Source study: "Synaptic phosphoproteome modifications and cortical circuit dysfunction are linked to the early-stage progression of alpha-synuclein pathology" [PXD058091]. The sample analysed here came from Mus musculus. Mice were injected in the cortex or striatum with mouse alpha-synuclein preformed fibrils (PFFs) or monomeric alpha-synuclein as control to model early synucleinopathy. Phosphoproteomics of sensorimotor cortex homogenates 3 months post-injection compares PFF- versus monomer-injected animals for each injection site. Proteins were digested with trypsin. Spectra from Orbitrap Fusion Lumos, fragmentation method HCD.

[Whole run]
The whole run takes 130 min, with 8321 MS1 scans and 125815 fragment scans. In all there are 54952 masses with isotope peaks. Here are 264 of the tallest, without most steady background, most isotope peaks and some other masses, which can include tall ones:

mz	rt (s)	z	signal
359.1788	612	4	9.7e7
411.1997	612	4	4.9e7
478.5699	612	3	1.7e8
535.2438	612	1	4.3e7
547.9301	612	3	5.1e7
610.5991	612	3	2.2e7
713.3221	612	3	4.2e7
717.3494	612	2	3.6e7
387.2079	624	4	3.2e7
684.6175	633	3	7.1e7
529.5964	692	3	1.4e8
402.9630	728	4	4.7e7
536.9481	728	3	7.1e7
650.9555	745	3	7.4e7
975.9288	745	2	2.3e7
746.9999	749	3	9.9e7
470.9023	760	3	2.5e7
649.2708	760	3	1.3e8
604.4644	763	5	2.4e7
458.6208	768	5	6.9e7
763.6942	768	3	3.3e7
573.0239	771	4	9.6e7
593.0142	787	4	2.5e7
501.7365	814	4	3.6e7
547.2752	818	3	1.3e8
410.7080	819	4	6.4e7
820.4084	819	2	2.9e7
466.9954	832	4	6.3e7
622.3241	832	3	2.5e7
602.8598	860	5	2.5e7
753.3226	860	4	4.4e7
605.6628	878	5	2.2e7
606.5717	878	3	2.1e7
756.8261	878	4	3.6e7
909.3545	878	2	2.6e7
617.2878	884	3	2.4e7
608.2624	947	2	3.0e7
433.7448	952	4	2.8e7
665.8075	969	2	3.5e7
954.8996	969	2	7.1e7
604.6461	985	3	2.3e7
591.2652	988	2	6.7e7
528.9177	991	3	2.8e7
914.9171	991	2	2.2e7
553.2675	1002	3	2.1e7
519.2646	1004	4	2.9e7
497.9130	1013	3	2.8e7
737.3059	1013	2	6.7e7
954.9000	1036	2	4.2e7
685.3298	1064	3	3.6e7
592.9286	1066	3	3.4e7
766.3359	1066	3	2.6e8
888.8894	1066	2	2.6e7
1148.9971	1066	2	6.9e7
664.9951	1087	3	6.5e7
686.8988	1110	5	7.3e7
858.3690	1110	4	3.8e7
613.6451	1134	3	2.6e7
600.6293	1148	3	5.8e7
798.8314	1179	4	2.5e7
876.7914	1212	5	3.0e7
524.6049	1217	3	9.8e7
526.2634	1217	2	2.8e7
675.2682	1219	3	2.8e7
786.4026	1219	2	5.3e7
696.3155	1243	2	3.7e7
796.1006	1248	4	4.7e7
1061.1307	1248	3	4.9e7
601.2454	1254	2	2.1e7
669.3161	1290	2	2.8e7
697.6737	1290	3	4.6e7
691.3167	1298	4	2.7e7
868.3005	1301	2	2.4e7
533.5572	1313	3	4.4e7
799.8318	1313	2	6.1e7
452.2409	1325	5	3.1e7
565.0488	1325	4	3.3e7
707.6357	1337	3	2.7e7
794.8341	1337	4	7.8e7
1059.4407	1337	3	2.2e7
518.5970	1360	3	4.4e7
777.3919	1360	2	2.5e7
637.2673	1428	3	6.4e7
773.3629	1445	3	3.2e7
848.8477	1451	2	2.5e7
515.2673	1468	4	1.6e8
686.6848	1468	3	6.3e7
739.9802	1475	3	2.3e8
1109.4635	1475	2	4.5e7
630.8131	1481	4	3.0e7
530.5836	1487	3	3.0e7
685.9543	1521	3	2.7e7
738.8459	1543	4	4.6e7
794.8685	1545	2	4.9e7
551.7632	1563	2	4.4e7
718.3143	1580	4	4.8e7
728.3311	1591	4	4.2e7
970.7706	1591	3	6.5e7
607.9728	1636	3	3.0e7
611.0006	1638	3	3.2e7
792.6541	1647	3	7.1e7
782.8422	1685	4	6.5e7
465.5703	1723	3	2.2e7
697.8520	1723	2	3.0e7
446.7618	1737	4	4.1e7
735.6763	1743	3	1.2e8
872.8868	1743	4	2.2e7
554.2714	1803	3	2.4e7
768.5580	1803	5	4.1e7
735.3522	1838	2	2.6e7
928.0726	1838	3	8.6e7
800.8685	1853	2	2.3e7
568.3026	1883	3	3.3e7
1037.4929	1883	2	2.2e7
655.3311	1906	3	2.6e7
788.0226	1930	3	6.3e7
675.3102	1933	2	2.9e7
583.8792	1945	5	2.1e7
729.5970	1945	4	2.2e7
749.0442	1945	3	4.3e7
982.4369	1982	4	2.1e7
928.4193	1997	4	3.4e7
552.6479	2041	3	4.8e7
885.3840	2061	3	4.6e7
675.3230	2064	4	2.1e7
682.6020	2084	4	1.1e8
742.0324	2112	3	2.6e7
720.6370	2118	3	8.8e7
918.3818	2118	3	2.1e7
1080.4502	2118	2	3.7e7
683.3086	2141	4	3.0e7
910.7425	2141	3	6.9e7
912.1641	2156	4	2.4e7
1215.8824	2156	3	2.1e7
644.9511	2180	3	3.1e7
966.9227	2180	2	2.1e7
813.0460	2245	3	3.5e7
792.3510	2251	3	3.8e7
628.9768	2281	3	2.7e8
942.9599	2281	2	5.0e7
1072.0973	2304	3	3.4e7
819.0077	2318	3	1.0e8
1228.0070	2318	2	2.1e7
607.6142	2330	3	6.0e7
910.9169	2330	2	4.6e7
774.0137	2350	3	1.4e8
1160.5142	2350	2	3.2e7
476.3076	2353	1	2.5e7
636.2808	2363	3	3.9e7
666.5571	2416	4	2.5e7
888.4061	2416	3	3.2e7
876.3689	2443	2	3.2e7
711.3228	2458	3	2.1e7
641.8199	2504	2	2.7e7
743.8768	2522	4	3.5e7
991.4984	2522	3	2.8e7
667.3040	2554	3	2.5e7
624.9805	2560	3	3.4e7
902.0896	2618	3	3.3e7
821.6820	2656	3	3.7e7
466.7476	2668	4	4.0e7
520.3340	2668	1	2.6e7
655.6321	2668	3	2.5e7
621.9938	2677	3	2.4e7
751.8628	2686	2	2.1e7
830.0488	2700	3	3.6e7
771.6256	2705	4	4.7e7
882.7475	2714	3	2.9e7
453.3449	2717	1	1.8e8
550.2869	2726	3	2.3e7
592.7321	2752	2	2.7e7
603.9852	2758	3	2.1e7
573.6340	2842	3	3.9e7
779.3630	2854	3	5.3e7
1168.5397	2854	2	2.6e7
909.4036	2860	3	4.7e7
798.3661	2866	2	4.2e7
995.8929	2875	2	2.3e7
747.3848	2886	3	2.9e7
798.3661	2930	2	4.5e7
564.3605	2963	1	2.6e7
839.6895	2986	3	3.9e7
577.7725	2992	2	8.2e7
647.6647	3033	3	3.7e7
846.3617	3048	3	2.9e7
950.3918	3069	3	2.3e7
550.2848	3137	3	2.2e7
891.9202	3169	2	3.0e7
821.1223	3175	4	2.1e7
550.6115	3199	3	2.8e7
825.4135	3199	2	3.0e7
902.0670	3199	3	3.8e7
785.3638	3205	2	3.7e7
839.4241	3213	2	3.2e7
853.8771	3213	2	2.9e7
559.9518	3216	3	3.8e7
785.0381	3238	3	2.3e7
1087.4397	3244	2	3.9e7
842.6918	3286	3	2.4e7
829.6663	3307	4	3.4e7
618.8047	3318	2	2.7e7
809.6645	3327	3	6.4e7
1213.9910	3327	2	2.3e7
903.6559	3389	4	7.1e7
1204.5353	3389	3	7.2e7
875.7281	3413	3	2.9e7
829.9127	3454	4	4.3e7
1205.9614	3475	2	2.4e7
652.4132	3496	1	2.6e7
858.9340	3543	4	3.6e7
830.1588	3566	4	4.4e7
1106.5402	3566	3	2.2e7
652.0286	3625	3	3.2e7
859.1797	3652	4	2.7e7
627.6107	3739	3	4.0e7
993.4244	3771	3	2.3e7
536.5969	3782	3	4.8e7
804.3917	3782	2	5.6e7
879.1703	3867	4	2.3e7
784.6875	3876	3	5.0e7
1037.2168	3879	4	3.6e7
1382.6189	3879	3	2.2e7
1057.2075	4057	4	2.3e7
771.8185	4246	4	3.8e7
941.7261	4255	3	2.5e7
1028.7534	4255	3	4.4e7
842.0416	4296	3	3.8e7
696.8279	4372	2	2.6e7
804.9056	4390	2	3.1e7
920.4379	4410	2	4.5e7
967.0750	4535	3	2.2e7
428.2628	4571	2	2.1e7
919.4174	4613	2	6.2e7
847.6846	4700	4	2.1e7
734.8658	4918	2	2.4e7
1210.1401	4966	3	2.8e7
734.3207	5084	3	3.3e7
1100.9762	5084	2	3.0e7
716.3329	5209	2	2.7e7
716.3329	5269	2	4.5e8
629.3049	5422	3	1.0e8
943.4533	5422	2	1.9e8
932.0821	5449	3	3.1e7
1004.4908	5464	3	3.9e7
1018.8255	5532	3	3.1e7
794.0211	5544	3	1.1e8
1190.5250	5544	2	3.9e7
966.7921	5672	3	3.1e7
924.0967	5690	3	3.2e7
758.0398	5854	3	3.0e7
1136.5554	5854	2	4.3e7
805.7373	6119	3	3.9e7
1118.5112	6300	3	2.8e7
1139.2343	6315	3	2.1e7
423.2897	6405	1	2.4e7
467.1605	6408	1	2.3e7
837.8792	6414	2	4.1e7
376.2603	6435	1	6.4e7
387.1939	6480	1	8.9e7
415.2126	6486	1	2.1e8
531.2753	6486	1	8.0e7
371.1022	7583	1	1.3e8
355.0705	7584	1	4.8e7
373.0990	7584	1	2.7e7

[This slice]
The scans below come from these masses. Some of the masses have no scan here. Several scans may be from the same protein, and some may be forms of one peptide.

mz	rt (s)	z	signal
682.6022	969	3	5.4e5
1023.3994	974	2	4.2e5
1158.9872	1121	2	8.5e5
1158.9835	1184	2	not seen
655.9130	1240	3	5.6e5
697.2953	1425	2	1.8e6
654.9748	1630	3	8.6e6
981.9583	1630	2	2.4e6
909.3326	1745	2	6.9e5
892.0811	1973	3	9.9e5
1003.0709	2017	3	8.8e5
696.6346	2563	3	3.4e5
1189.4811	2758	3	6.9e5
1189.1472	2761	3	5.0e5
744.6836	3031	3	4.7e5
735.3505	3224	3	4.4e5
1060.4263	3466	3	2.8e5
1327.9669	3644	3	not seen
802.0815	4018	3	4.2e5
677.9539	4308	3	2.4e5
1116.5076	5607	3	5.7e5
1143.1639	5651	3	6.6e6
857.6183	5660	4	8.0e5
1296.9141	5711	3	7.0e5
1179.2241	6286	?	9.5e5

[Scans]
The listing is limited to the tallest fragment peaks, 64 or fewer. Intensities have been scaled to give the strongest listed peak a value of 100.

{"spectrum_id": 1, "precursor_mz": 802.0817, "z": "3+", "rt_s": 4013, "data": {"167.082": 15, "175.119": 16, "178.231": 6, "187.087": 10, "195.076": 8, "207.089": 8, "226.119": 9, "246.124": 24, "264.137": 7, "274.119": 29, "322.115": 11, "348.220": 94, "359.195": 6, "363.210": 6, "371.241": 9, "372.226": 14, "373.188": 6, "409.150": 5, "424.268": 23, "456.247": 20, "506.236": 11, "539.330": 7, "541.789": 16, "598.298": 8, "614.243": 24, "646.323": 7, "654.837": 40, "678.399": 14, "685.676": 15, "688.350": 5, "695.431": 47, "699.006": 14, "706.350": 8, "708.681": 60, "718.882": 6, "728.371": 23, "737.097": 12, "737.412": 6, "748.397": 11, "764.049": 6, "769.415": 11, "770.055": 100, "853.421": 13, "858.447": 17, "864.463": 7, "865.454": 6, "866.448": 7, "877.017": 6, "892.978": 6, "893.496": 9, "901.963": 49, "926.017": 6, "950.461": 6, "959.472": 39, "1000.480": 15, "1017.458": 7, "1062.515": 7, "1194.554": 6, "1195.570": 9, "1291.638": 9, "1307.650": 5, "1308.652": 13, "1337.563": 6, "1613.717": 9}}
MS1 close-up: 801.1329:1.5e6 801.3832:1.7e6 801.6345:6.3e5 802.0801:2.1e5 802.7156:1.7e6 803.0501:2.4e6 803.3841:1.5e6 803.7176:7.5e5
Peak labels: 175.119: y1 +R; 456.247: b5; 373.188: y3-H2O; 853.421: y18-NH3++; 926.017: y20-H3PO4++; 769.415: parent-H3PO4+++
Possible peptides: {"GDGLLLLGT(+79.97)RAAALGGGGGGLRESR": "outside chance, 25%", "anything else": "favoured, 75%"}

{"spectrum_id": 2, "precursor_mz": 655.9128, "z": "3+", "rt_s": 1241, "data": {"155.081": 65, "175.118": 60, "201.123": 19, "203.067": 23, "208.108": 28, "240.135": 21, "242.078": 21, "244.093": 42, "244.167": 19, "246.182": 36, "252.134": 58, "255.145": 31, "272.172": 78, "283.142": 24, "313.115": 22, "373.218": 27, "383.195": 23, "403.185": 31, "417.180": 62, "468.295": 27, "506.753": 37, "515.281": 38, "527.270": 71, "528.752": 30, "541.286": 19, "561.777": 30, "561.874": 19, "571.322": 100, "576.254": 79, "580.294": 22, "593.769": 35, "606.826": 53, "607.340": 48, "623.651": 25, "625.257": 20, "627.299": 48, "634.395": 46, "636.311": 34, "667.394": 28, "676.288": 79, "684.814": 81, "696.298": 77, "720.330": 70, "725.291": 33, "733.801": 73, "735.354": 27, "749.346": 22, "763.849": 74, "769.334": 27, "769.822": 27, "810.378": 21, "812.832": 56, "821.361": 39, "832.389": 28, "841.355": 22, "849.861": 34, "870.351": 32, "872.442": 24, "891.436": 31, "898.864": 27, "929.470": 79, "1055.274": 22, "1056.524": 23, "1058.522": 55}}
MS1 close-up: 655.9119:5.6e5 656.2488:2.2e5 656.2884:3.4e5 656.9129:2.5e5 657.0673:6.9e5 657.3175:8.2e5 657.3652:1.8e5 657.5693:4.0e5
Peak labels: 175.118: y1 +R; 272.172: y2 +P; 373.218: y3 +T; 571.322: y5 +PT; 576.254: y9++; 244.093: b3 +AGD; 255.145: y2-NH3; 527.270: y9-H3PO4++; 676.288: y11-H3PO4++; 733.801: y12-H3PO4++; 812.832: y14-H3PO4++; 870.351: y15-H3PO4++; 898.864: y16-H3PO4++; 313.115: b4-H2O
Possible peptides: {"AGDSADMS(+79.97)PC(+57.02)RS(+79.97)PTTPR": "secure, 98%"}
From: Ras-specific guanine nucleotide-releasing factor 2 (Rasgrf2, P70392)

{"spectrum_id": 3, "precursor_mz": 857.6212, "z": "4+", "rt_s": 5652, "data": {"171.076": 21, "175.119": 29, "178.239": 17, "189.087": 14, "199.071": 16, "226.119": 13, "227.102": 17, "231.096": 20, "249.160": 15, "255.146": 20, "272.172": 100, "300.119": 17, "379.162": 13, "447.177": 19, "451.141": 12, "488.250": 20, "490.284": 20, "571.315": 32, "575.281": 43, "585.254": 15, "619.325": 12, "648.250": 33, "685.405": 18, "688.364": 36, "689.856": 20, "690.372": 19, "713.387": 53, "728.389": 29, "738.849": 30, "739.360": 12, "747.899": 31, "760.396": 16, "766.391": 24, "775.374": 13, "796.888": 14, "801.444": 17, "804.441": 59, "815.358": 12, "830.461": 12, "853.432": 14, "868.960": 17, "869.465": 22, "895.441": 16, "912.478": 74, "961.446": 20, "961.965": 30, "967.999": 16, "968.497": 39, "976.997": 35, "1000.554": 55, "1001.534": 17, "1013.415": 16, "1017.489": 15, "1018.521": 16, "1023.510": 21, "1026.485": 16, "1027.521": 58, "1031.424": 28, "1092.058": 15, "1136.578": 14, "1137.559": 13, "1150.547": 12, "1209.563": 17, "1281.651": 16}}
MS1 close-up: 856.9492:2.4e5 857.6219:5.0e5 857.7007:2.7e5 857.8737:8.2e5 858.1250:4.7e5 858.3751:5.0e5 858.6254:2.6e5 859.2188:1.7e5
Peak labels: 175.119: y1 +R; 272.172: y2 +P; 488.250: y4 +SE; 575.281: y5 +S; 688.364: y6 +L; 801.444: y7 +L; 713.387: y12++; 796.888: y13++ +S(+79.97); 853.432: y14++ +L; 189.087: b2 +ST; 447.177: b4 +EE; 255.146: y2-NH3; 912.478: y8-H2O; 747.899: y13-H3PO4++; 804.441: y14-H3PO4++; 868.960: y15-H3PO4++; 976.997: y17-H3PO4++; 1017.489: y17-NH3++; 1027.521: y18-H3PO4++; 1136.578: y20-H3PO4++; 171.076: b2-H2O; 300.119: b3-H2O; 1031.424: b10-H3PO4; 227.102: int EP; 231.096: int TE; 869.465: y15-H3PO4++ isotope
Possible peptides: {"STEES(+79.97)LSEDAFTESELS(+79.97)PIREELLSSEPR": "uncertain, 50%", "STEESLS(+79.97)EDAFTESELS(+79.97)PIREELLSSEPR": "outside chance, 35%", "anything else": "outside chance, 15%"}
Positional isomers that this scan does not fully resolve.
From: Oxidation resistance protein 1 (Oxr1, E9Q0A7)

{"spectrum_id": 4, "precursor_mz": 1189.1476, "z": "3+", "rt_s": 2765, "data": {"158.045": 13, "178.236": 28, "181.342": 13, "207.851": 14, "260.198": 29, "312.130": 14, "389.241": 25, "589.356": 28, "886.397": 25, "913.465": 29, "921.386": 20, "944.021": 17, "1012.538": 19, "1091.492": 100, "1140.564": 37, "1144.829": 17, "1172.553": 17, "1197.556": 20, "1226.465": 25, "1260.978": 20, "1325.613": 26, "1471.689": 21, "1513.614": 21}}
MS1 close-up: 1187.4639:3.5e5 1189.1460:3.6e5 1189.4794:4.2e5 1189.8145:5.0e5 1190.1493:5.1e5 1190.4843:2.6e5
Peak labels: 260.198: y2 +LK; 389.241: y3 +E; 589.356: y5 +TV; 1226.465: b11; 1513.614: b14 +SSL; 1197.556: y11-H3PO4; 312.130: int SSH
Possible peptides: {"GQDNQDSSHQESSLQQEAGEDSVS(+79.97)S(+79.97)GETVELK": "outside chance, 15%", "GQDNQDSSHQESSLQQEAGEDS(+79.97)VS(+79.97)SGETVELK": "outside chance, 15%", "GQDNQDSSHQESSLQQEAGEDS(+79.97)VSS(+79.97)GETVELK": "outside chance, 15%", "anything else": "uncertain, 55%"}
Positional isomers that this scan does not fully resolve.
From: Oxidation resistance protein 1 (Oxr1, E9Q0A7), if the peptide is right

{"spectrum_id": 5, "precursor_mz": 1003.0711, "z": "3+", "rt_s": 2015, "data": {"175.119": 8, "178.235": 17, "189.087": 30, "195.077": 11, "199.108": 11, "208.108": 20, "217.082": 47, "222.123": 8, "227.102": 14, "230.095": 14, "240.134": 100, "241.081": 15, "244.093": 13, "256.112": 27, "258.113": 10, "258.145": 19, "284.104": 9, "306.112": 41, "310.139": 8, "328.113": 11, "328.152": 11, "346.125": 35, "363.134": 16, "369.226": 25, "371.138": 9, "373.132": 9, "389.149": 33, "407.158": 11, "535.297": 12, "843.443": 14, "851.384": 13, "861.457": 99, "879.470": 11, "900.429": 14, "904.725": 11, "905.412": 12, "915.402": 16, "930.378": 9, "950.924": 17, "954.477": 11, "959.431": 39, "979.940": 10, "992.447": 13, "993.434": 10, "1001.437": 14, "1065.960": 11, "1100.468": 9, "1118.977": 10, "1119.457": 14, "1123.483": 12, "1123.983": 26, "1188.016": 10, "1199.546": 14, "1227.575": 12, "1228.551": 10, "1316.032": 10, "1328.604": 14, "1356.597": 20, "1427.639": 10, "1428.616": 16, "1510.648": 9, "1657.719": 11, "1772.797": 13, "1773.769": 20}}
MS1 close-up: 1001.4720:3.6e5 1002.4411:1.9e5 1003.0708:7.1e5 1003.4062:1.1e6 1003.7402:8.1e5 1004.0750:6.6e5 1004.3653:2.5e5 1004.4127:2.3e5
Peak labels: 217.082: b2 +SE; 346.125: b3 +E; 900.429: b8; 915.402: b16++; 950.924: b17++ +A; 1001.437: b18++ +T; 1065.960: b19++ +E; 1123.483: b20++ +D; 306.112: y3-H3PO4; 407.158: y4-H3PO4; 328.113: b3-H2O; 992.447: b18-H2O++; 189.087: a2; 310.139: int PET-H2O; 328.152: int PET; 373.132: int EDQ; 1123.983: b20++ isotope
Possible peptides: {"SEEKPETVEEEDRAAEATEDQETS(+79.97)MS": "favoured, 80%", "SEEKPETVEEEDRAAEATEDQET(+79.97)SMS": "outside chance, 5%", "anything else": "outside chance, 15%"}
Positional isomers that this scan does not fully resolve.
From: Caytaxin (Atcay, Q8BHE3)

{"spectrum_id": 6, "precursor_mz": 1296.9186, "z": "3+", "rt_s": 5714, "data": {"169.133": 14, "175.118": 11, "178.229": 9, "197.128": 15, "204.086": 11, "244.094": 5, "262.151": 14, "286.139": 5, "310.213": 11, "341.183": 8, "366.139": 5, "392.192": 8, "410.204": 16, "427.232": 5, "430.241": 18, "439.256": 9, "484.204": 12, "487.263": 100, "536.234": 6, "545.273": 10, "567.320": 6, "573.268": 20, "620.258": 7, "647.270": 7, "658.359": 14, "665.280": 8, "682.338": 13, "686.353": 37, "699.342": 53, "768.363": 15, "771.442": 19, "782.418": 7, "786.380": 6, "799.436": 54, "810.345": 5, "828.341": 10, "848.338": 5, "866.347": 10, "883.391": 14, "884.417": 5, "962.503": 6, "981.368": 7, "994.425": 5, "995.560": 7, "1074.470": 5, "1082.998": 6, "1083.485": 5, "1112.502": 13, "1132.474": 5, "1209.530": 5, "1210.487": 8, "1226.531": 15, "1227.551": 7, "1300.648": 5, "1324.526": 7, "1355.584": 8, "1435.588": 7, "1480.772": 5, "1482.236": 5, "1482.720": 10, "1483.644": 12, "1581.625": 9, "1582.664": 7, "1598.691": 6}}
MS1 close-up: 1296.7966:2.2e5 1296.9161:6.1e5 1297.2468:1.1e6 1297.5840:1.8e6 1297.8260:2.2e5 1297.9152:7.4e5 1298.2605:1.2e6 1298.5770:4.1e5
Peak labels: 175.118: y1 +R; 262.151: y2 +S; 430.241: y4 +PA; 487.263: y5 +G; 699.342: y7 +PD; 866.347: y8 +S(+79.97); 981.368: y9 +D; 1210.487: y11 +TQ; 1324.526: y12 +N; 1581.625: y15 +GAE; 665.280: b6; 828.341: b7 +Y; 768.363: y8-H3PO4; 848.338: y8-H2O; 883.391: y9-H3PO4; 1112.502: y11-H3PO4; 1226.531: y12-H3PO4; 1355.584: y13-H3PO4; 1483.644: y15-H3PO4; 1082.998: y21-H3PO4++; 484.204: b5-H2O; 647.270: b6-H2O; 169.133: int PV-CO; 197.128: int PV; 244.094: int QD; 286.139: int GLD; 310.213: int LPV; 410.204: int PPSQ; 439.256: int PVLE; 573.268: int PPSQY; 682.338: int PVLEQD; 686.353: int PPSQYL
Possible peptides: {"ESGLDYYPPSQYLLPVLEQDGAENTQDS(+79.97)PDGPASR": "probable, 90%"}
From: E3 ubiquitin-protein ligase LRSAM1 (Lrsam1, Q80ZI6)

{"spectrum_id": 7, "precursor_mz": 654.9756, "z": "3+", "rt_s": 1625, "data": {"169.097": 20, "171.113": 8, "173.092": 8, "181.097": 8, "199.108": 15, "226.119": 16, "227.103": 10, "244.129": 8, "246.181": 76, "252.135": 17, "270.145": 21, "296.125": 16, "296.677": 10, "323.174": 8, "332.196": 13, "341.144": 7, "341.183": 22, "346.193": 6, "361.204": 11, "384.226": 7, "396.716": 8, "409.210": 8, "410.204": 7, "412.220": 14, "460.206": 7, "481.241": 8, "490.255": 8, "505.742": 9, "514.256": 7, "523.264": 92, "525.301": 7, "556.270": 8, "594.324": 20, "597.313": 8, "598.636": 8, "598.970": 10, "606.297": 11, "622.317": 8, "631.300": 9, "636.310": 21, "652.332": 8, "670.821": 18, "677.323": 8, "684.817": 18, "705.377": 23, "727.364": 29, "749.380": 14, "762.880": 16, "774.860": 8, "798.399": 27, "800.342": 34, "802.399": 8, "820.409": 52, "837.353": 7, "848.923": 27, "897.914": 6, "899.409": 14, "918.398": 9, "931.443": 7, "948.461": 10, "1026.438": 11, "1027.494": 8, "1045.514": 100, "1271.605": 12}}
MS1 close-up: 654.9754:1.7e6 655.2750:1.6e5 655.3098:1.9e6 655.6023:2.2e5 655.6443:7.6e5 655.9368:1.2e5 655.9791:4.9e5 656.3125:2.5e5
Peak labels: 246.181: y2 +VK; 361.204: y3 +D; 490.255: y4 +E; 705.377: y6 +SK; 820.409: y7 +D; 948.461: y8 +Q; 1045.514: y9 +P; 523.264: y9++; 1271.605: y11 +PE; 636.310: y11++; 897.914: y16++; 169.097: b2 +AP; 270.145: b3 +T; 341.183: b4 +A; 412.220: b5 +A; 525.301: b6 +L; 918.398: b9 +S(+79.97)PE; 802.399: y7-H2O; 931.443: y8-NH3; 1027.494: y9-H2O; 514.256: y9-H2O++; 670.821: y12-H3PO4++; 727.364: y13-H3PO4++; 762.880: y14-H3PO4++; 798.399: y15-H3PO4++; 848.923: y16-H3PO4++; 252.135: b3-H2O; 323.174: b4-H2O; 594.324: b7-H3PO4; 384.226: a5; 622.317: parent-H3PO4+++; 171.113: int PT-CO; 173.092: int TA; 181.097: int PT-H2O; 199.108: int PT; 226.119: int PQ; 227.103: int PE; 244.129: int TAA; 341.144: int PQD; 460.206: int DSKE; 556.270: int PQDSK
Possible peptides: {"APTAALS(+79.97)PEPQDSKEDVK": "secure, 99%"}
From: Scaffold attachment factor B1 (Safb, D3YXK2) (or a close relative)

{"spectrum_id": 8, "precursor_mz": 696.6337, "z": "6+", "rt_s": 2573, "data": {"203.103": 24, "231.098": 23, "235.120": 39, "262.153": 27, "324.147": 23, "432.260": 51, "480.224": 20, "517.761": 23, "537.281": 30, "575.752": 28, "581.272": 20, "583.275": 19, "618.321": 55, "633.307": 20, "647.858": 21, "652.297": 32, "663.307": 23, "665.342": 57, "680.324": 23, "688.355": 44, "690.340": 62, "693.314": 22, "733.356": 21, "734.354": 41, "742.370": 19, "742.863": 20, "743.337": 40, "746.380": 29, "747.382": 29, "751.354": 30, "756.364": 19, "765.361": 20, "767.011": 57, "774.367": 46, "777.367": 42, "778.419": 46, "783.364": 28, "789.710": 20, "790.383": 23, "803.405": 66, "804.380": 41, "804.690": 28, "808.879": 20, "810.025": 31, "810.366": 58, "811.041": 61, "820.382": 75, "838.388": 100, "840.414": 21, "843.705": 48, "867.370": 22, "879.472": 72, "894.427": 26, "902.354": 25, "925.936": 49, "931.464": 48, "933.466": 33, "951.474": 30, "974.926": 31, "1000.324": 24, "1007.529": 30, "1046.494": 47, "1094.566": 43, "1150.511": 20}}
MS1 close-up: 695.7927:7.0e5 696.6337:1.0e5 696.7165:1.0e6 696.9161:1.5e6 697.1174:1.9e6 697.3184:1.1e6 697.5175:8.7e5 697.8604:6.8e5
Peak labels: -
Possible peptides: unidentified

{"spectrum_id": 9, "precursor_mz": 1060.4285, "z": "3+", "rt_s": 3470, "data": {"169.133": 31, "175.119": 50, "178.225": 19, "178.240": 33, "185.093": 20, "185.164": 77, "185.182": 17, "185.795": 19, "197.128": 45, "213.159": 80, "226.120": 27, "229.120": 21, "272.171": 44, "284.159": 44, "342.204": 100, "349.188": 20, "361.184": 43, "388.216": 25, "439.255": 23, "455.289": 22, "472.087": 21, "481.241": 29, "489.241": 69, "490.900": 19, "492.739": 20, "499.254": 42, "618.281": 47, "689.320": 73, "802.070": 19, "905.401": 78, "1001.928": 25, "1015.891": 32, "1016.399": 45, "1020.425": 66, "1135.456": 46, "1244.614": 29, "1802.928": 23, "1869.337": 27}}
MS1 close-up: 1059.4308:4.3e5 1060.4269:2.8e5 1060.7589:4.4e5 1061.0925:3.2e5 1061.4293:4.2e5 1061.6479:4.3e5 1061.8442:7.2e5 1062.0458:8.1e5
Peak labels: 175.119: y1 +R; 361.184: y3 +GE; 489.241: y4 +Q; 618.281: y5 +E; 689.320: y6 +A; 905.401: y8 +SE; 1020.425: y9 +D; 1135.456: y10 +D; 213.159: b2 +LV; 342.204: b3 +E; 455.289: b4 +L; 185.164: a2; 169.133: int PV-CO; 185.093: int PS; 197.128: int PV; 226.120: int QP; 229.120: int VE; 284.159: int PVS; 439.255: int VELP
Possible peptides: {"LVELPVSS(+79.97)QPSAEDS(+79.97)DTEDDSEAEQGER": "outside chance, 15%", "LVELPVSSQPS(+79.97)AEDS(+79.97)DTEDDSEAEQGER": "outside chance, 10%", "LVELPVS(+79.97)S(+79.97)QPSAEDSDTEDDSEAEQGER": "outside chance, 10%", "LVELPVS(+79.97)SQPSAEDS(+79.97)DTEDDSEAEQGER": "outside chance, 10%", "anything else": "uncertain, 55%"}
Positional isomers that this scan does not fully resolve.
From: E3 ubiquitin-protein ligase HERC2 (Herc2, Q4U2R1), if the peptide is right

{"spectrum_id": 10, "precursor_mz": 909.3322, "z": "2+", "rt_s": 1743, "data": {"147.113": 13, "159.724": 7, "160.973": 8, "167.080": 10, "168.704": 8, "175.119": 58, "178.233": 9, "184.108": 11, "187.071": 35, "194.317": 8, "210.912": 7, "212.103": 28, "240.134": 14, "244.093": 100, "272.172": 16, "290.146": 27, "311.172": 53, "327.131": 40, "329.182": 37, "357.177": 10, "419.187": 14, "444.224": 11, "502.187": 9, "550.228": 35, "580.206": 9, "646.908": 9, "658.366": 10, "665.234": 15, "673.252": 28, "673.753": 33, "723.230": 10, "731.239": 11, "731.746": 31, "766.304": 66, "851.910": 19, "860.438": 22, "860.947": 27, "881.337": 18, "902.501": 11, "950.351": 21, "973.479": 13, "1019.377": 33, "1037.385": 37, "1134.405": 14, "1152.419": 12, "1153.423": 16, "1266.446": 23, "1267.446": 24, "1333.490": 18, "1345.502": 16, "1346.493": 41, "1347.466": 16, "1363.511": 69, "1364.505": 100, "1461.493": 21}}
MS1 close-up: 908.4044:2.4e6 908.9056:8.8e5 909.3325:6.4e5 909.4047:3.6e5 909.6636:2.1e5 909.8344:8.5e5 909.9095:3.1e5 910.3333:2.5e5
Peak labels: 175.119: y1 +R; 290.146: y2 +D; 419.187: y3 +E; 550.228: y4 +M; 766.304: y6 +SE; 881.337: y7 +D; 1461.493: y12; 731.239: y12++; 187.071: b2 +AD; 244.093: b3 +G; 357.177: b4 +I; 950.351: y8-H3PO4; 1037.385: y9-H3PO4; 1152.419: y10-H3PO4; 1266.446: y11-H3PO4; 1363.511: y12-H3PO4; 329.182: a4; 184.108: int PN-CO; 212.103: int PN; 327.131: int PND; 1153.423: y10-H3PO4 isotope; 1267.446: y11-H3PO4 isotope; 1364.505: y12-H3PO4 isotope
Possible peptides: {"ADGIPNDSS(+79.97)DSEMEDR": "probable, 90%", "ADGIPNDS(+79.97)SDSEMEDR": "outside chance, 5%"}
Positional isomers that this scan does not fully resolve.
From: 3'-5' RNA helicase YTHDC2 (Ythdc2, B2RR83)

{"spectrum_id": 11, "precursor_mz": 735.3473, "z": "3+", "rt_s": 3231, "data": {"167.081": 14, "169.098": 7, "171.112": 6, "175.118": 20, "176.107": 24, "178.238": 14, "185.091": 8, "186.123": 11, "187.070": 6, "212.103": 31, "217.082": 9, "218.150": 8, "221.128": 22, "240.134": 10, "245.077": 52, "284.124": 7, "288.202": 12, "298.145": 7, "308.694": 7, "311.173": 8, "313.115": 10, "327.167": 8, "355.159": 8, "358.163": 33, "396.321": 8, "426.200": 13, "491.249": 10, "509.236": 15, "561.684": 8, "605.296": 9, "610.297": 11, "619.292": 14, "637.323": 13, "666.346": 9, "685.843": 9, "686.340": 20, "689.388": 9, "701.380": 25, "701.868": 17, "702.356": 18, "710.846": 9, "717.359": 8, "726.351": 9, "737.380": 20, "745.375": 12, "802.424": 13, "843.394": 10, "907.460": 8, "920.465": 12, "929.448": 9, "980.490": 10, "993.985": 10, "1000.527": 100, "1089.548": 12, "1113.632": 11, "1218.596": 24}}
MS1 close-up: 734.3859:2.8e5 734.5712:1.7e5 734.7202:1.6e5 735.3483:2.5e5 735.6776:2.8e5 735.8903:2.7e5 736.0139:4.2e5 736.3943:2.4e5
Peak labels: 218.150: y2 +AK; 745.375: y7; 1089.548: y10 +TDK; 1218.596: y11 +E; 666.346: y12++ +I; 701.868: y13++ +A; 737.380: y14++ +A; 929.448: y18-H3PO4++; 221.128: a2
Possible peptides: {"FTTS(+79.97)DVAAIETDKEGVQNAK": "uncertain, 40%", "FTT(+79.97)SDVAAIETDKEGVQNAK": "outside chance, 25%", "FT(+79.97)TSDVAAIETDKEGVQNAK": "outside chance, 20%"}
Positional isomers that this scan does not fully resolve.
From: Hexokinase-1 (Hk1, P17710)
Looks chimeric with: DEILPTTPISEQK (2+, m/z 735.89): 245.077: b2; 358.163: b3; 491.249: y4; 701.380: y6; 1000.527: y9

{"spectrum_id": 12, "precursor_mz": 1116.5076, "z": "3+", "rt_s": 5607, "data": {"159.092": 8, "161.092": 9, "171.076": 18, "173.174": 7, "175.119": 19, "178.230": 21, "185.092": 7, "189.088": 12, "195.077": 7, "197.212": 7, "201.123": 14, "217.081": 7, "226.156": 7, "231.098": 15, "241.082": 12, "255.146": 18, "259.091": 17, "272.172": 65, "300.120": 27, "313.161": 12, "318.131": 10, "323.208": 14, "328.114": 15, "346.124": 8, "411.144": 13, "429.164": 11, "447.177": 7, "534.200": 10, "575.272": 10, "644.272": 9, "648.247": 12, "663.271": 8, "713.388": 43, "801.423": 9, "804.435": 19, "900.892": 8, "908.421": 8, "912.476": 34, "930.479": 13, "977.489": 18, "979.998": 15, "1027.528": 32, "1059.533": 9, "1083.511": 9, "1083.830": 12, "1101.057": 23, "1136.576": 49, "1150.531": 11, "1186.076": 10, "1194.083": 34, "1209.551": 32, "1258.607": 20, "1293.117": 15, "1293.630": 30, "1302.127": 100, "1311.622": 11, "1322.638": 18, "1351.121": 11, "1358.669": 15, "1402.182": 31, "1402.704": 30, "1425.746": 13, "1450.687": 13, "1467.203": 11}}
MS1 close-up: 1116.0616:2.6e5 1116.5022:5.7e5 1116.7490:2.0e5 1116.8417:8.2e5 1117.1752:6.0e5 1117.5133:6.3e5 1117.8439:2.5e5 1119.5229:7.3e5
Peak labels: 175.119: y1 +R; 272.172: y2 +P; 575.272: y5 +SSE; 930.479: y8 +ELL; 1059.533: y9 +E; 1425.746: y12 +PIR; 713.388: y12++; 1351.121: y23++; 189.088: b2 +ST; 318.131: b3 +E; 447.177: b4 +E; 534.200: b5 +S; 255.146: y2-NH3; 912.476: y8-H2O; 804.435: y14-H3PO4++; 1027.528: y18-H3PO4++; 1101.057: y19-H3PO4++; 1136.576: y20-H3PO4++; 1194.083: y21-H3PO4++; 1258.607: y22-H3PO4++; 1302.127: y23-H3PO4++; 1358.669: y24-H3PO4++; 1402.182: y25-H3PO4++; 171.076: b2-H2O; 300.120: b3-H2O; 429.164: b4-H2O; 161.092: a2; 1083.830: parent-H3PO4+++; 201.123: int SL; 217.081: int ES; 231.098: int TE; 241.082: int EE-H2O; 259.091: int EE; 328.114: int EES-H2O; 346.124: int EES
Possible peptides: {"STEESLSEDAFTESELS(+79.97)PIREELLSSEPR": "probable, 95%"}
From: Oxidation resistance protein 1 (Oxr1, E9Q0A7)

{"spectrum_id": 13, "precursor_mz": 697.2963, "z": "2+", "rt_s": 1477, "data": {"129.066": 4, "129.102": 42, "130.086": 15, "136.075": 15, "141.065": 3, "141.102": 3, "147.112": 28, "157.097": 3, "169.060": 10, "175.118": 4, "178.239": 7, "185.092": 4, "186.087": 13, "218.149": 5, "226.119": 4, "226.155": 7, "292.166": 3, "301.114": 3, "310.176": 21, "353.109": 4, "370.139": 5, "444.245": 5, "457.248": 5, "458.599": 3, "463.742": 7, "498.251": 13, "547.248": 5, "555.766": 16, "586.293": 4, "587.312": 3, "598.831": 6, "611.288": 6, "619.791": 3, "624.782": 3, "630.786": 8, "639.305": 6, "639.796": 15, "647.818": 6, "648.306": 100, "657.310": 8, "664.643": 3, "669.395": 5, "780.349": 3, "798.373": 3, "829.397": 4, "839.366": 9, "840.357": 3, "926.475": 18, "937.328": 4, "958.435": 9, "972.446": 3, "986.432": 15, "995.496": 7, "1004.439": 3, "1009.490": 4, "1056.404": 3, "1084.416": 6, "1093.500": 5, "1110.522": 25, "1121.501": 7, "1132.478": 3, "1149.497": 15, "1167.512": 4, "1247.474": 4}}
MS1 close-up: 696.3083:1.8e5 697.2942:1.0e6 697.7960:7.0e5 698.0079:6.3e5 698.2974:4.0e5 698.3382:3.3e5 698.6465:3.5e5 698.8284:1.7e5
Peak labels: 147.112: y1 +K; 310.176: y2 +Y; 457.248: y3 +F; 586.293: y4 +E; 926.475: y7 +PSR; 463.742: y7++; 547.248: y8++ +S(+79.97); 186.087: b2 +GQ; 301.114: b3 +D; 937.328: b8; 1084.416: b9 +F; 1247.474: b10 +Y; 129.102: y1-H2O; 130.086: y1-NH3; 292.166: y2-H2O; 995.496: y8-H3PO4; 498.251: y8-H3PO4++; 1110.522: y9-H3PO4; 555.766: y9-H3PO4++; 619.791: y10-H3PO4++; 169.060: b2-NH3; 370.139: b4-H3PO4; 839.366: b8-H3PO4; 986.432: b9-H3PO4; 1149.497: b10-H3PO4; 648.306: parent-H3PO4++; 157.097: int PS-CO; 185.092: int PS; 136.075: imm Y
Possible peptides: {"GQDS(+79.97)PSREFYK": "secure, 99%"}
From: Protocadherin gamma-C5 (Pcdhgc5, Q91XW9)

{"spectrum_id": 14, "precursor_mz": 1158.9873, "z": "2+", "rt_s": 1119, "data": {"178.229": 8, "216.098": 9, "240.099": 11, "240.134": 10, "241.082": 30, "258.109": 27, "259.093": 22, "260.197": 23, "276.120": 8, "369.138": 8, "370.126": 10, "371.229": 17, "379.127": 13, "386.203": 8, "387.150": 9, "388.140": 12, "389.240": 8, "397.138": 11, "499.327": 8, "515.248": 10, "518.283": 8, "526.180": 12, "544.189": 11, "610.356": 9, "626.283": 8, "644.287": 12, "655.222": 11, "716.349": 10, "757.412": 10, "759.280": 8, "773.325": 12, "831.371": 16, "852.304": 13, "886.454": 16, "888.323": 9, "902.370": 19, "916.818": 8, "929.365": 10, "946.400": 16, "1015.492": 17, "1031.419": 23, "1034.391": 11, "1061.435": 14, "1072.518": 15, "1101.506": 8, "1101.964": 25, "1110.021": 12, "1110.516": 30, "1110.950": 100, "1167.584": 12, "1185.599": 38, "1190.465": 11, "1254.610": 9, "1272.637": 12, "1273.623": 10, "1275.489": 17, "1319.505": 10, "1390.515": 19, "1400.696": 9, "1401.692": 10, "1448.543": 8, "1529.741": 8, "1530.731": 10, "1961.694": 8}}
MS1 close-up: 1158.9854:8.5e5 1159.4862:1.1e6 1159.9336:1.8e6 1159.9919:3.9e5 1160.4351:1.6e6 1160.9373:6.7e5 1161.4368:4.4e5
Peak labels: 276.120: y2 +EQ; 371.229: b3 +KLE; 499.327: b4 +K; 757.412: b6 +EE; 886.454: b7 +E; 1015.492: b8 +E; 1072.518: b9 +G; 1185.599: b10 +I; 1272.637: b11 +S; 1400.696: b12 +Q; 1529.741: b13 +E; 258.109: y2-H2O; 259.093: y2-NH3; 387.150: y3-H2O; 388.140: y3-NH3; 1034.391: y9-H3PO4; 610.356: b5-H2O; 1167.584: b10-H2O; 386.203: int GISQ; 1401.692: b12 isotope
Possible peptides: {"KLEKEEEEGISQES(+79.97)SEEEQ": "favoured, 65%", "KLEKEEEEGISQESS(+79.97)EEEQ": "outside chance, 30%"}
Positional isomers that this scan does not fully resolve.
From: High mobility group protein HMG-I/HMG-Y (Hmga1, P17095)

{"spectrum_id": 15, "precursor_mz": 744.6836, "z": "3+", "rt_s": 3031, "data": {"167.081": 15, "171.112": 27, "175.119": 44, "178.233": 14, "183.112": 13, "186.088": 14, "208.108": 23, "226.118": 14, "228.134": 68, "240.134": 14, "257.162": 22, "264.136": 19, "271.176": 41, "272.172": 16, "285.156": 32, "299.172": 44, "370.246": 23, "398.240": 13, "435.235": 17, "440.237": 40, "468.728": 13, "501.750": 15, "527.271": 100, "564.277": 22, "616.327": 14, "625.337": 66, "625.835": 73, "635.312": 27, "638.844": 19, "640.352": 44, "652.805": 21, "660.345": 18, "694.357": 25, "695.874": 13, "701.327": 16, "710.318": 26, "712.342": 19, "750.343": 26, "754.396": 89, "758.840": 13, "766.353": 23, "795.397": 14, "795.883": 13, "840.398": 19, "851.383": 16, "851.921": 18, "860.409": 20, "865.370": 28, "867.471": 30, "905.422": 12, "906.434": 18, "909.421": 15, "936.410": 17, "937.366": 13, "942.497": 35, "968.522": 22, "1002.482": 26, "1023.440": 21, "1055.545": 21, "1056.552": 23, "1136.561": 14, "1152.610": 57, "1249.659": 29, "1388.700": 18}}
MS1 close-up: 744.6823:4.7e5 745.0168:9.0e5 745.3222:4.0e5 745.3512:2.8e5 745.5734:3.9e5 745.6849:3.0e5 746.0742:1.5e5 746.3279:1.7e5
Peak labels: 175.119: y1 +R; 440.237: y4 +GAH; 527.271: y5 +S; 264.136: y5++; 640.352: y6 +L; 754.396: y7 +N; 867.471: y8 +L; 968.522: y9 +T; 1055.545: y10 +S; 1152.610: y11 +P; 1249.659: y12 +P; 625.337: y12++; 171.112: b2 +LG; 228.134: b3 +G; 299.172: b4 +A; 398.240: b5 +V; 616.327: y12-H2O++; 271.176: a4; 370.246: a5; 186.088: int GGA; 285.156: int GGAV; 625.835: y12++ isotope; 1056.552: y10 isotope
Possible peptides: {"LGGAVEDSSS(+79.97)PPSTLNLSGAHR": "favoured, 65%", "LGGAVEDS(+79.97)SSPPSTLNLSGAHR": "outside chance, 20%", "LGGAVEDSS(+79.97)SPPSTLNLSGAHR": "outside chance, 15%"}
Positional isomers that this scan does not fully resolve.
From: Caytaxin (Atcay, Q8BHE3)

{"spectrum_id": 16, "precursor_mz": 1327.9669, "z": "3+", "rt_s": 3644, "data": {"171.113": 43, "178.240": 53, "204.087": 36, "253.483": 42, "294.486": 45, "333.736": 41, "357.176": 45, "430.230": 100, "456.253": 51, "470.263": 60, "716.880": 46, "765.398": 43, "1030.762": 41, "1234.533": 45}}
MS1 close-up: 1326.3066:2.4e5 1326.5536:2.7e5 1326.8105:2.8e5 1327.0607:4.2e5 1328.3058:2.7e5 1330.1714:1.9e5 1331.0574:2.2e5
Peak labels: 430.230: y4; 716.880: y14++; 765.398: y15++ +P; 171.113: b2 +IG; 470.263: b5 +ALD; 456.253: y9-H2O++; 357.176: int GALD
Possible peptides: {"IGALDLTNSSSSSS(+79.97)PTTTTHSPAASPPPHTAVLESAPADK selected as M+1": "outside chance, 15%", "IGALDLTNSSSSSSPTTTTHS(+79.97)PAASPPPHTAVLESAPADK selected as M+1": "outside chance, 10%", "IGALDLTNSSSSSSPTTTTHSPAAS(+79.97)PPPHTAVLESAPADK selected as M+1": "outside chance, 5%", "anything else": "favoured, 70%"}
Positional isomers that this scan does not fully resolve.
From: Ras-specific guanine nucleotide-releasing factor 2 (Rasgrf2, P70392), if the peptide is right

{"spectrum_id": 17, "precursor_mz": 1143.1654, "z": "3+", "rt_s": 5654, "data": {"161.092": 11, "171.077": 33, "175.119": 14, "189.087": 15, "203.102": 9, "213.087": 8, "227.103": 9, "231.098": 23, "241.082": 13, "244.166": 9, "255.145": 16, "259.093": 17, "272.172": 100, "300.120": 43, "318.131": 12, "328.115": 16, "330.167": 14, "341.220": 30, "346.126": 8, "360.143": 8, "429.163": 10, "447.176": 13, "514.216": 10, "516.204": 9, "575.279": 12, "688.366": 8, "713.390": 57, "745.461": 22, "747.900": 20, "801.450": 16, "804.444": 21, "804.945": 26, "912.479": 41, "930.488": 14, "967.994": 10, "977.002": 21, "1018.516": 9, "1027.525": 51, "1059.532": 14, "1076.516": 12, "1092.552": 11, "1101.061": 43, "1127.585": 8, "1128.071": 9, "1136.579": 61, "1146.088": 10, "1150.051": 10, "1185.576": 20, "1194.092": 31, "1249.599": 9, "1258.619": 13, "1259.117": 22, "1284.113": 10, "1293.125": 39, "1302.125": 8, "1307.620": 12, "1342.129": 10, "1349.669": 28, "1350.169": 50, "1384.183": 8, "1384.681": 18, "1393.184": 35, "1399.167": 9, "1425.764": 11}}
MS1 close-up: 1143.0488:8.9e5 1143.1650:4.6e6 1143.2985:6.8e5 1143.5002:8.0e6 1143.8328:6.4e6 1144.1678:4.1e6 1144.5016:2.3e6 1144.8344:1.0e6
Compared with scan 12, the neutral mass is about 79.97 Da heavier. Recurring here: that scan's b4, y1, y2, y5, y8, y9, y12 and y12++.
Peak labels: 175.119: y1 +R; 272.172: y2 +P; 575.279: y5 +SSE; 688.366: y6 +L; 801.450: y7 +L; 930.488: y8 +E; 1059.532: y9 +E; 1425.764: y12 +PIR; 713.390: y12++; 1076.516: y18++; 1150.051: y19++ +F; 1185.576: y20++ +A; 189.087: b2 +ST; 318.131: b3 +E; 447.176: b4 +E; 255.145: y2-NH3; 912.479: y8-H2O; 747.900: y13-H3PO4++; 804.444: y14-H3PO4++; 977.002: y17-H3PO4++; 1027.525: y18-H3PO4++; 1101.061: y19-H3PO4++; 1136.579: y20-H3PO4++; 1194.092: y21-H3PO4++; 1258.619: y22-H3PO4++; 1302.125: y23-H3PO4++; 1342.129: y23-H2O++; 171.077: b2-H2O; 300.120: b3-H2O; 429.163: b4-H2O; 161.092: a2; 203.102: int TE-CO; 213.087: int TE-H2O; 227.103: int EP; 231.098: int TE; 241.082: int EE-H2O; 259.093: int EE; 328.115: int ESE-H2O; 330.167: int LSE; 346.126: int ESE; 360.143: int TEE; 804.945: y14-H3PO4++ isotope; 1259.117: y22-H3PO4++ isotope
Possible peptides: {"STEES(+79.97)LSEDAFTESELS(+79.97)PIREELLSSEPR": "favoured, 70%", "STEESLS(+79.97)EDAFTESELS(+79.97)PIREELLSSEPR": "outside chance, 30%"}
Positional isomers that this scan does not fully resolve.
From: Oxidation resistance protein 1 (Oxr1, E9Q0A7)

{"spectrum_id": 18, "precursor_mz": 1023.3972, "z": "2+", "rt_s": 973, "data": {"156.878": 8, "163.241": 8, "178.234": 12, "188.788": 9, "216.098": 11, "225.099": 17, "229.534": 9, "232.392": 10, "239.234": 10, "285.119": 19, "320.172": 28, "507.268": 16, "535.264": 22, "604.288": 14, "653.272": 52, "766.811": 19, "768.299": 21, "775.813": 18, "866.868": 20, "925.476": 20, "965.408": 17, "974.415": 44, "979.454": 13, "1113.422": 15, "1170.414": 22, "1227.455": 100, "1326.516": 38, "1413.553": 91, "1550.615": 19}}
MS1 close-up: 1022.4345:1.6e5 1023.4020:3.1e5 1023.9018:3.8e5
Peak labels: 653.272: y6; 768.299: y7 +D; 1113.422: y10 +TED; 1170.414: y11 +G; 1227.455: y12 +G; 1326.516: y13 +V; 1413.553: y14 +S; 1550.615: y15 +H; 775.813: y15++; 216.098: b2 +SQ; 766.811: y15-H2O++; 866.868: y17-H3PO4++; 285.119: b3-H3PO4; 535.264: b5-H3PO4; 974.415: parent-H3PO4++; 225.099: int HS
Possible peptides: {"SQS(+79.97)LHSVGGTEDDSSC(+57.02)GSR": "secure, 98%"}
From: Neuronal tyrosine-phosphorylated phosphoinositide-3-kinase adapter 2 (Nyap2, Q8BM65)

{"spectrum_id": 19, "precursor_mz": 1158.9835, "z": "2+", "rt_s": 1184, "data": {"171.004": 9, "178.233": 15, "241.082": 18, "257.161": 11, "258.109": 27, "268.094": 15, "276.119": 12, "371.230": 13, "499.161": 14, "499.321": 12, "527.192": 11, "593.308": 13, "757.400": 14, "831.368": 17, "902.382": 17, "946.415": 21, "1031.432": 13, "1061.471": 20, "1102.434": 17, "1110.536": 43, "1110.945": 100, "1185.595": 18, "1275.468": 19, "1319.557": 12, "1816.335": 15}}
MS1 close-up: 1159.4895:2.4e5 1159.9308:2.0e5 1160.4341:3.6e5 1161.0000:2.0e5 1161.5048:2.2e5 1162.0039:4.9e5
Peak labels: 276.119: y2 +EQ; 371.230: b3 +KLE; 499.321: b4 +K; 757.400: b6 +EE; 1185.595: b10; 593.308: b10++; 258.109: y2-H2O
Possible peptides: {"KLEKEEEEGISQES(+79.97)SEEEQ": "outside chance, 35%", "KLEKEEEEGISQESS(+79.97)EEEQ": "outside chance, 35%", "KLEKEEEEGIS(+79.97)QESSEEEQ": "outside chance, 20%"}
Positional isomers that this scan does not fully resolve.
From: High mobility group protein HMG-I/HMG-Y (Hmga1, P17095)

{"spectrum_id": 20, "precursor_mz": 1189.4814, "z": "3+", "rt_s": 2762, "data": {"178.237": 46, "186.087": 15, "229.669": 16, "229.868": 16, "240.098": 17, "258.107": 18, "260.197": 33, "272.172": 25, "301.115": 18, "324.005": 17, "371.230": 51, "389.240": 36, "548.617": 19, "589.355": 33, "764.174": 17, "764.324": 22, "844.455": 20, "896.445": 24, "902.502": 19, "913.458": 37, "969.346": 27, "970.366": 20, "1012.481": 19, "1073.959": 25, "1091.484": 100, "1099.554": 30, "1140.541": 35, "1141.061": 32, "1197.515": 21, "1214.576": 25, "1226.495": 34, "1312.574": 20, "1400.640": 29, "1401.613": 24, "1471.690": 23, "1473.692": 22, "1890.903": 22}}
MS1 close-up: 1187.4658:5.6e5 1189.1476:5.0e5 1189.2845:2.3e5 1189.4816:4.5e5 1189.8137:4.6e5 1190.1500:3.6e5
Peak labels: 260.197: y2 +LK; 389.240: y3 +E; 589.355: y5 +TV; 186.087: b2 +GQ; 301.115: b3 +D; 371.230: y3-H2O; 1312.574: y12-H3PO4; 1226.495: y22-NH3++; 240.098: int EAG-H2O; 258.107: int EAG
Possible peptides: {"GQDNQDSSHQESSLQQEAGEDS(+79.97)VSS(+79.97)GETVELK selected as M+1": "outside chance, 20%", "GQDNQDSSHQESSLQQEAGEDSVS(+79.97)S(+79.97)GETVELK selected as M+1": "outside chance, 15%", "GQDNQDSSHQESSLQQEAGEDS(+79.97)VS(+79.97)SGETVELK selected as M+1": "outside chance, 10%", "anything else": "uncertain, 55%"}
Positional isomers that this scan does not fully resolve.
From: Oxidation resistance protein 1 (Oxr1, E9Q0A7), if the peptide is right

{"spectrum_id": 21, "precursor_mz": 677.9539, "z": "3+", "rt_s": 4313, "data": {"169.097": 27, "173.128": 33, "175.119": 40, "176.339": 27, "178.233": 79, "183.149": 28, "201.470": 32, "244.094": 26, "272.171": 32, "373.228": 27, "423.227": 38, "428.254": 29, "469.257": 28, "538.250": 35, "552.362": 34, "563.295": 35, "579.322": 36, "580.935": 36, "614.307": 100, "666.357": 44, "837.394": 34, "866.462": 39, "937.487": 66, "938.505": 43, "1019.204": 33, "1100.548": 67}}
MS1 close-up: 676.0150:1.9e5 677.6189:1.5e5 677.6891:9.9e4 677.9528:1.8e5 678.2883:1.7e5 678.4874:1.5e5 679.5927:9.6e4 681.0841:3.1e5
Peak labels: 423.227: y3 +FEK; 538.250: y4 +D; 666.357: y5 +K; 866.462: y7 +TV; 937.487: y8 +A; 469.257: y8++; 1100.548: y9 +Y; 244.094: b3-H3PO4
Possible peptides: {"SS(+79.97)SSC(+57.02)NDLYATVKDFEK selected as M+1": "outside chance, 35%", "S(+79.97)SSSC(+57.02)NDLYATVKDFEK selected as M+1": "outside chance, 25%", "SSS(+79.97)SC(+57.02)NDLYATVKDFEK selected as M+1": "outside chance, 25%", "SSSS(+79.97)C(+57.02)NDLYATVKDFEK selected as M+1": "outside chance, 10%"}
Positional isomers that this scan does not fully resolve.
From: Phosphoprotein associated with glycosphingolipid-enriched microdomains 1 (Pag1, Q3U1F9)

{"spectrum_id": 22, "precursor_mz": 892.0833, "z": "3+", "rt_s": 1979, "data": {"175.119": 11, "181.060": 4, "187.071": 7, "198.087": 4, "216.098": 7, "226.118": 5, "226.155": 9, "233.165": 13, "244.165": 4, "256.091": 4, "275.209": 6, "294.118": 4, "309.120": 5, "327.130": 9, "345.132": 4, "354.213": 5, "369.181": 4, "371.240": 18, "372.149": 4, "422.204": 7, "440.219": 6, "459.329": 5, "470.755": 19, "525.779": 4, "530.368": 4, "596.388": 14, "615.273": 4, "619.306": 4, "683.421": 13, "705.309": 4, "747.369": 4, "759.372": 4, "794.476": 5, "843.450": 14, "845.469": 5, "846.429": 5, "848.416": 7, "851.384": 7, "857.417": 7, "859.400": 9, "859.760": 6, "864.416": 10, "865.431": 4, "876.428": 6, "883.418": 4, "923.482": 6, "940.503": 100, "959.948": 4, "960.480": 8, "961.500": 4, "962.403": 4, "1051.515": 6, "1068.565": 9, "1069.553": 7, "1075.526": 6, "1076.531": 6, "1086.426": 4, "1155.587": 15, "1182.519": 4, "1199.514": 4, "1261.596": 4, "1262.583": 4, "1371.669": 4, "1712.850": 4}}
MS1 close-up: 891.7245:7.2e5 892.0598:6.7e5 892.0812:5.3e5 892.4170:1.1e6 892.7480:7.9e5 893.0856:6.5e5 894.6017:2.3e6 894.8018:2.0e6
Peak labels: 175.119: y1 +R; 371.240: y3 +PV; 596.388: y5 +PK; 683.421: y6 +S; 843.450: y7 +C(+57.02); 940.503: y8 +P; 470.755: y8++; 1068.565: y9 +Q; 1155.587: y10 +S; 1712.850: y16; 187.071: b2 +EG; 962.403: b9; 354.213: y3-NH3; 923.482: y8-NH3; 525.779: y9-H2O++; 848.416: y16-NH3++; 327.130: b4-H2O; 440.219: b5-H2O; 864.416: b9-H3PO4; 1199.514: b12-H2O; 198.087: int SQ-H2O; 216.098: int SQ; 226.118: int QP; 226.155: int PK
Possible peptides: {"EGASLLSHS(+79.97)PGTSSQSQPC(+57.02)SPKPVR": "uncertain, 60%", "EGAS(+79.97)LLSHSPGTSSQSQPC(+57.02)SPKPVR": "outside chance, 15%", "EGASLLS(+79.97)HSPGTSSQSQPC(+57.02)SPKPVR": "outside chance, 10%", "anything else": "outside chance, 15%"}
Positional isomers that this scan does not fully resolve.
From: mRNA (2'-O-methyladenosine-N(6)-)-methyltransferase (Pcif1, P59114)

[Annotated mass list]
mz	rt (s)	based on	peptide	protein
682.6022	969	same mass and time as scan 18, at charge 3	SQS(+79.97)LHSVGGTEDDSSC(+57.02)GSR	Nyap2
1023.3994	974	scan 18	SQS(+79.97)LHSVGGTEDDSSC(+57.02)GSR	Nyap2
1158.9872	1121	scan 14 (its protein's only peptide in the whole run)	KLEKEEEEGISQES(+79.97)SEEEQ (site uncertain)	Hmga1 (rests on one peptide)
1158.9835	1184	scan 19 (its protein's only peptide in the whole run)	KLEKEEEEGISQES(+79.97)SEEEQ (site uncertain)	Hmga1 (rests on one peptide)
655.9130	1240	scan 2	AGDSADMS(+79.97)PC(+57.02)RS(+79.97)PTTPR	Rasgrf2
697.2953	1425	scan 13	GQDS(+79.97)PSREFYK	Pcdhgc5
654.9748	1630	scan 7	APTAALS(+79.97)PEPQDSKEDVK	Safb (or a close relative)
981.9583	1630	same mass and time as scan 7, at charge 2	APTAALS(+79.97)PEPQDSKEDVK	Safb (or a close relative)
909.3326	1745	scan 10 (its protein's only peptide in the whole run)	ADGIPNDSS(+79.97)DSEMEDR (site uncertain)	Ythdc2 (rests on one peptide)
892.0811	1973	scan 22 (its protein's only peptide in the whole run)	EGASLLSHS(+79.97)PGTSSQSQPC(+57.02)SPKPVR (site uncertain)	Pcif1 (rests on one peptide)
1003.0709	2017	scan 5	SEEKPETVEEEDRAAEATEDQETS(+79.97)MS (site uncertain)	Atcay
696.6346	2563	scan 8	unlabelled	-
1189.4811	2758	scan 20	GQDNQDSSHQESSLQQEAGEDS(+79.97)VSS(+79.97)GETVELK selected as M+1 (only a guess)	Oxr1, if the peptide is right
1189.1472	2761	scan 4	GQDNQDSSHQESSLQQEAGEDSVS(+79.97)S(+79.97)GETVELK (only a guess)	Oxr1, if the peptide is right
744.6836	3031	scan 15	LGGAVEDSSS(+79.97)PPSTLNLSGAHR (site uncertain)	Atcay
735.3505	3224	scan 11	FTTS(+79.97)DVAAIETDKEGVQNAK (site uncertain)	Hk1
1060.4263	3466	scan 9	LVELPVSS(+79.97)QPSAEDS(+79.97)DTEDDSEAEQGER (only a guess)	Herc2, if the peptide is right
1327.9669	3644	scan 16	IGALDLTNSSSSSS(+79.97)PTTTTHSPAASPPPHTAVLESAPADK selected as M+1 (only a guess)	Rasgrf2, if the peptide is right
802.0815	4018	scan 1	GDGLLLLGT(+79.97)RAAALGGGGGGLRESR (only a guess)	-
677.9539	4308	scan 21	SS(+79.97)SSC(+57.02)NDLYATVKDFEK selected as M+1 (site uncertain)	Pag1
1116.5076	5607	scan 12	STEESLSEDAFTESELS(+79.97)PIREELLSSEPR	Oxr1
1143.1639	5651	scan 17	STEES(+79.97)LSEDAFTESELS(+79.97)PIREELLSSEPR (site uncertain)	Oxr1
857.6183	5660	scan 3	STEES(+79.97)LSEDAFTESELS(+79.97)PIREELLSSEPR (site uncertain)	Oxr1
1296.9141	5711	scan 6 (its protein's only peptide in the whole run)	ESGLDYYPPSQYLLPVLEQDGAENTQDS(+79.97)PDGPASR	Lrsam1 (rests on one peptide)
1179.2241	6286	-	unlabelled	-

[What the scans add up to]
- Scans 5 and 15: 2 peptides of Caytaxin (Atcay, Q8BHE3). These scans cover residues 37-58 and 347-372 of its 372 residues.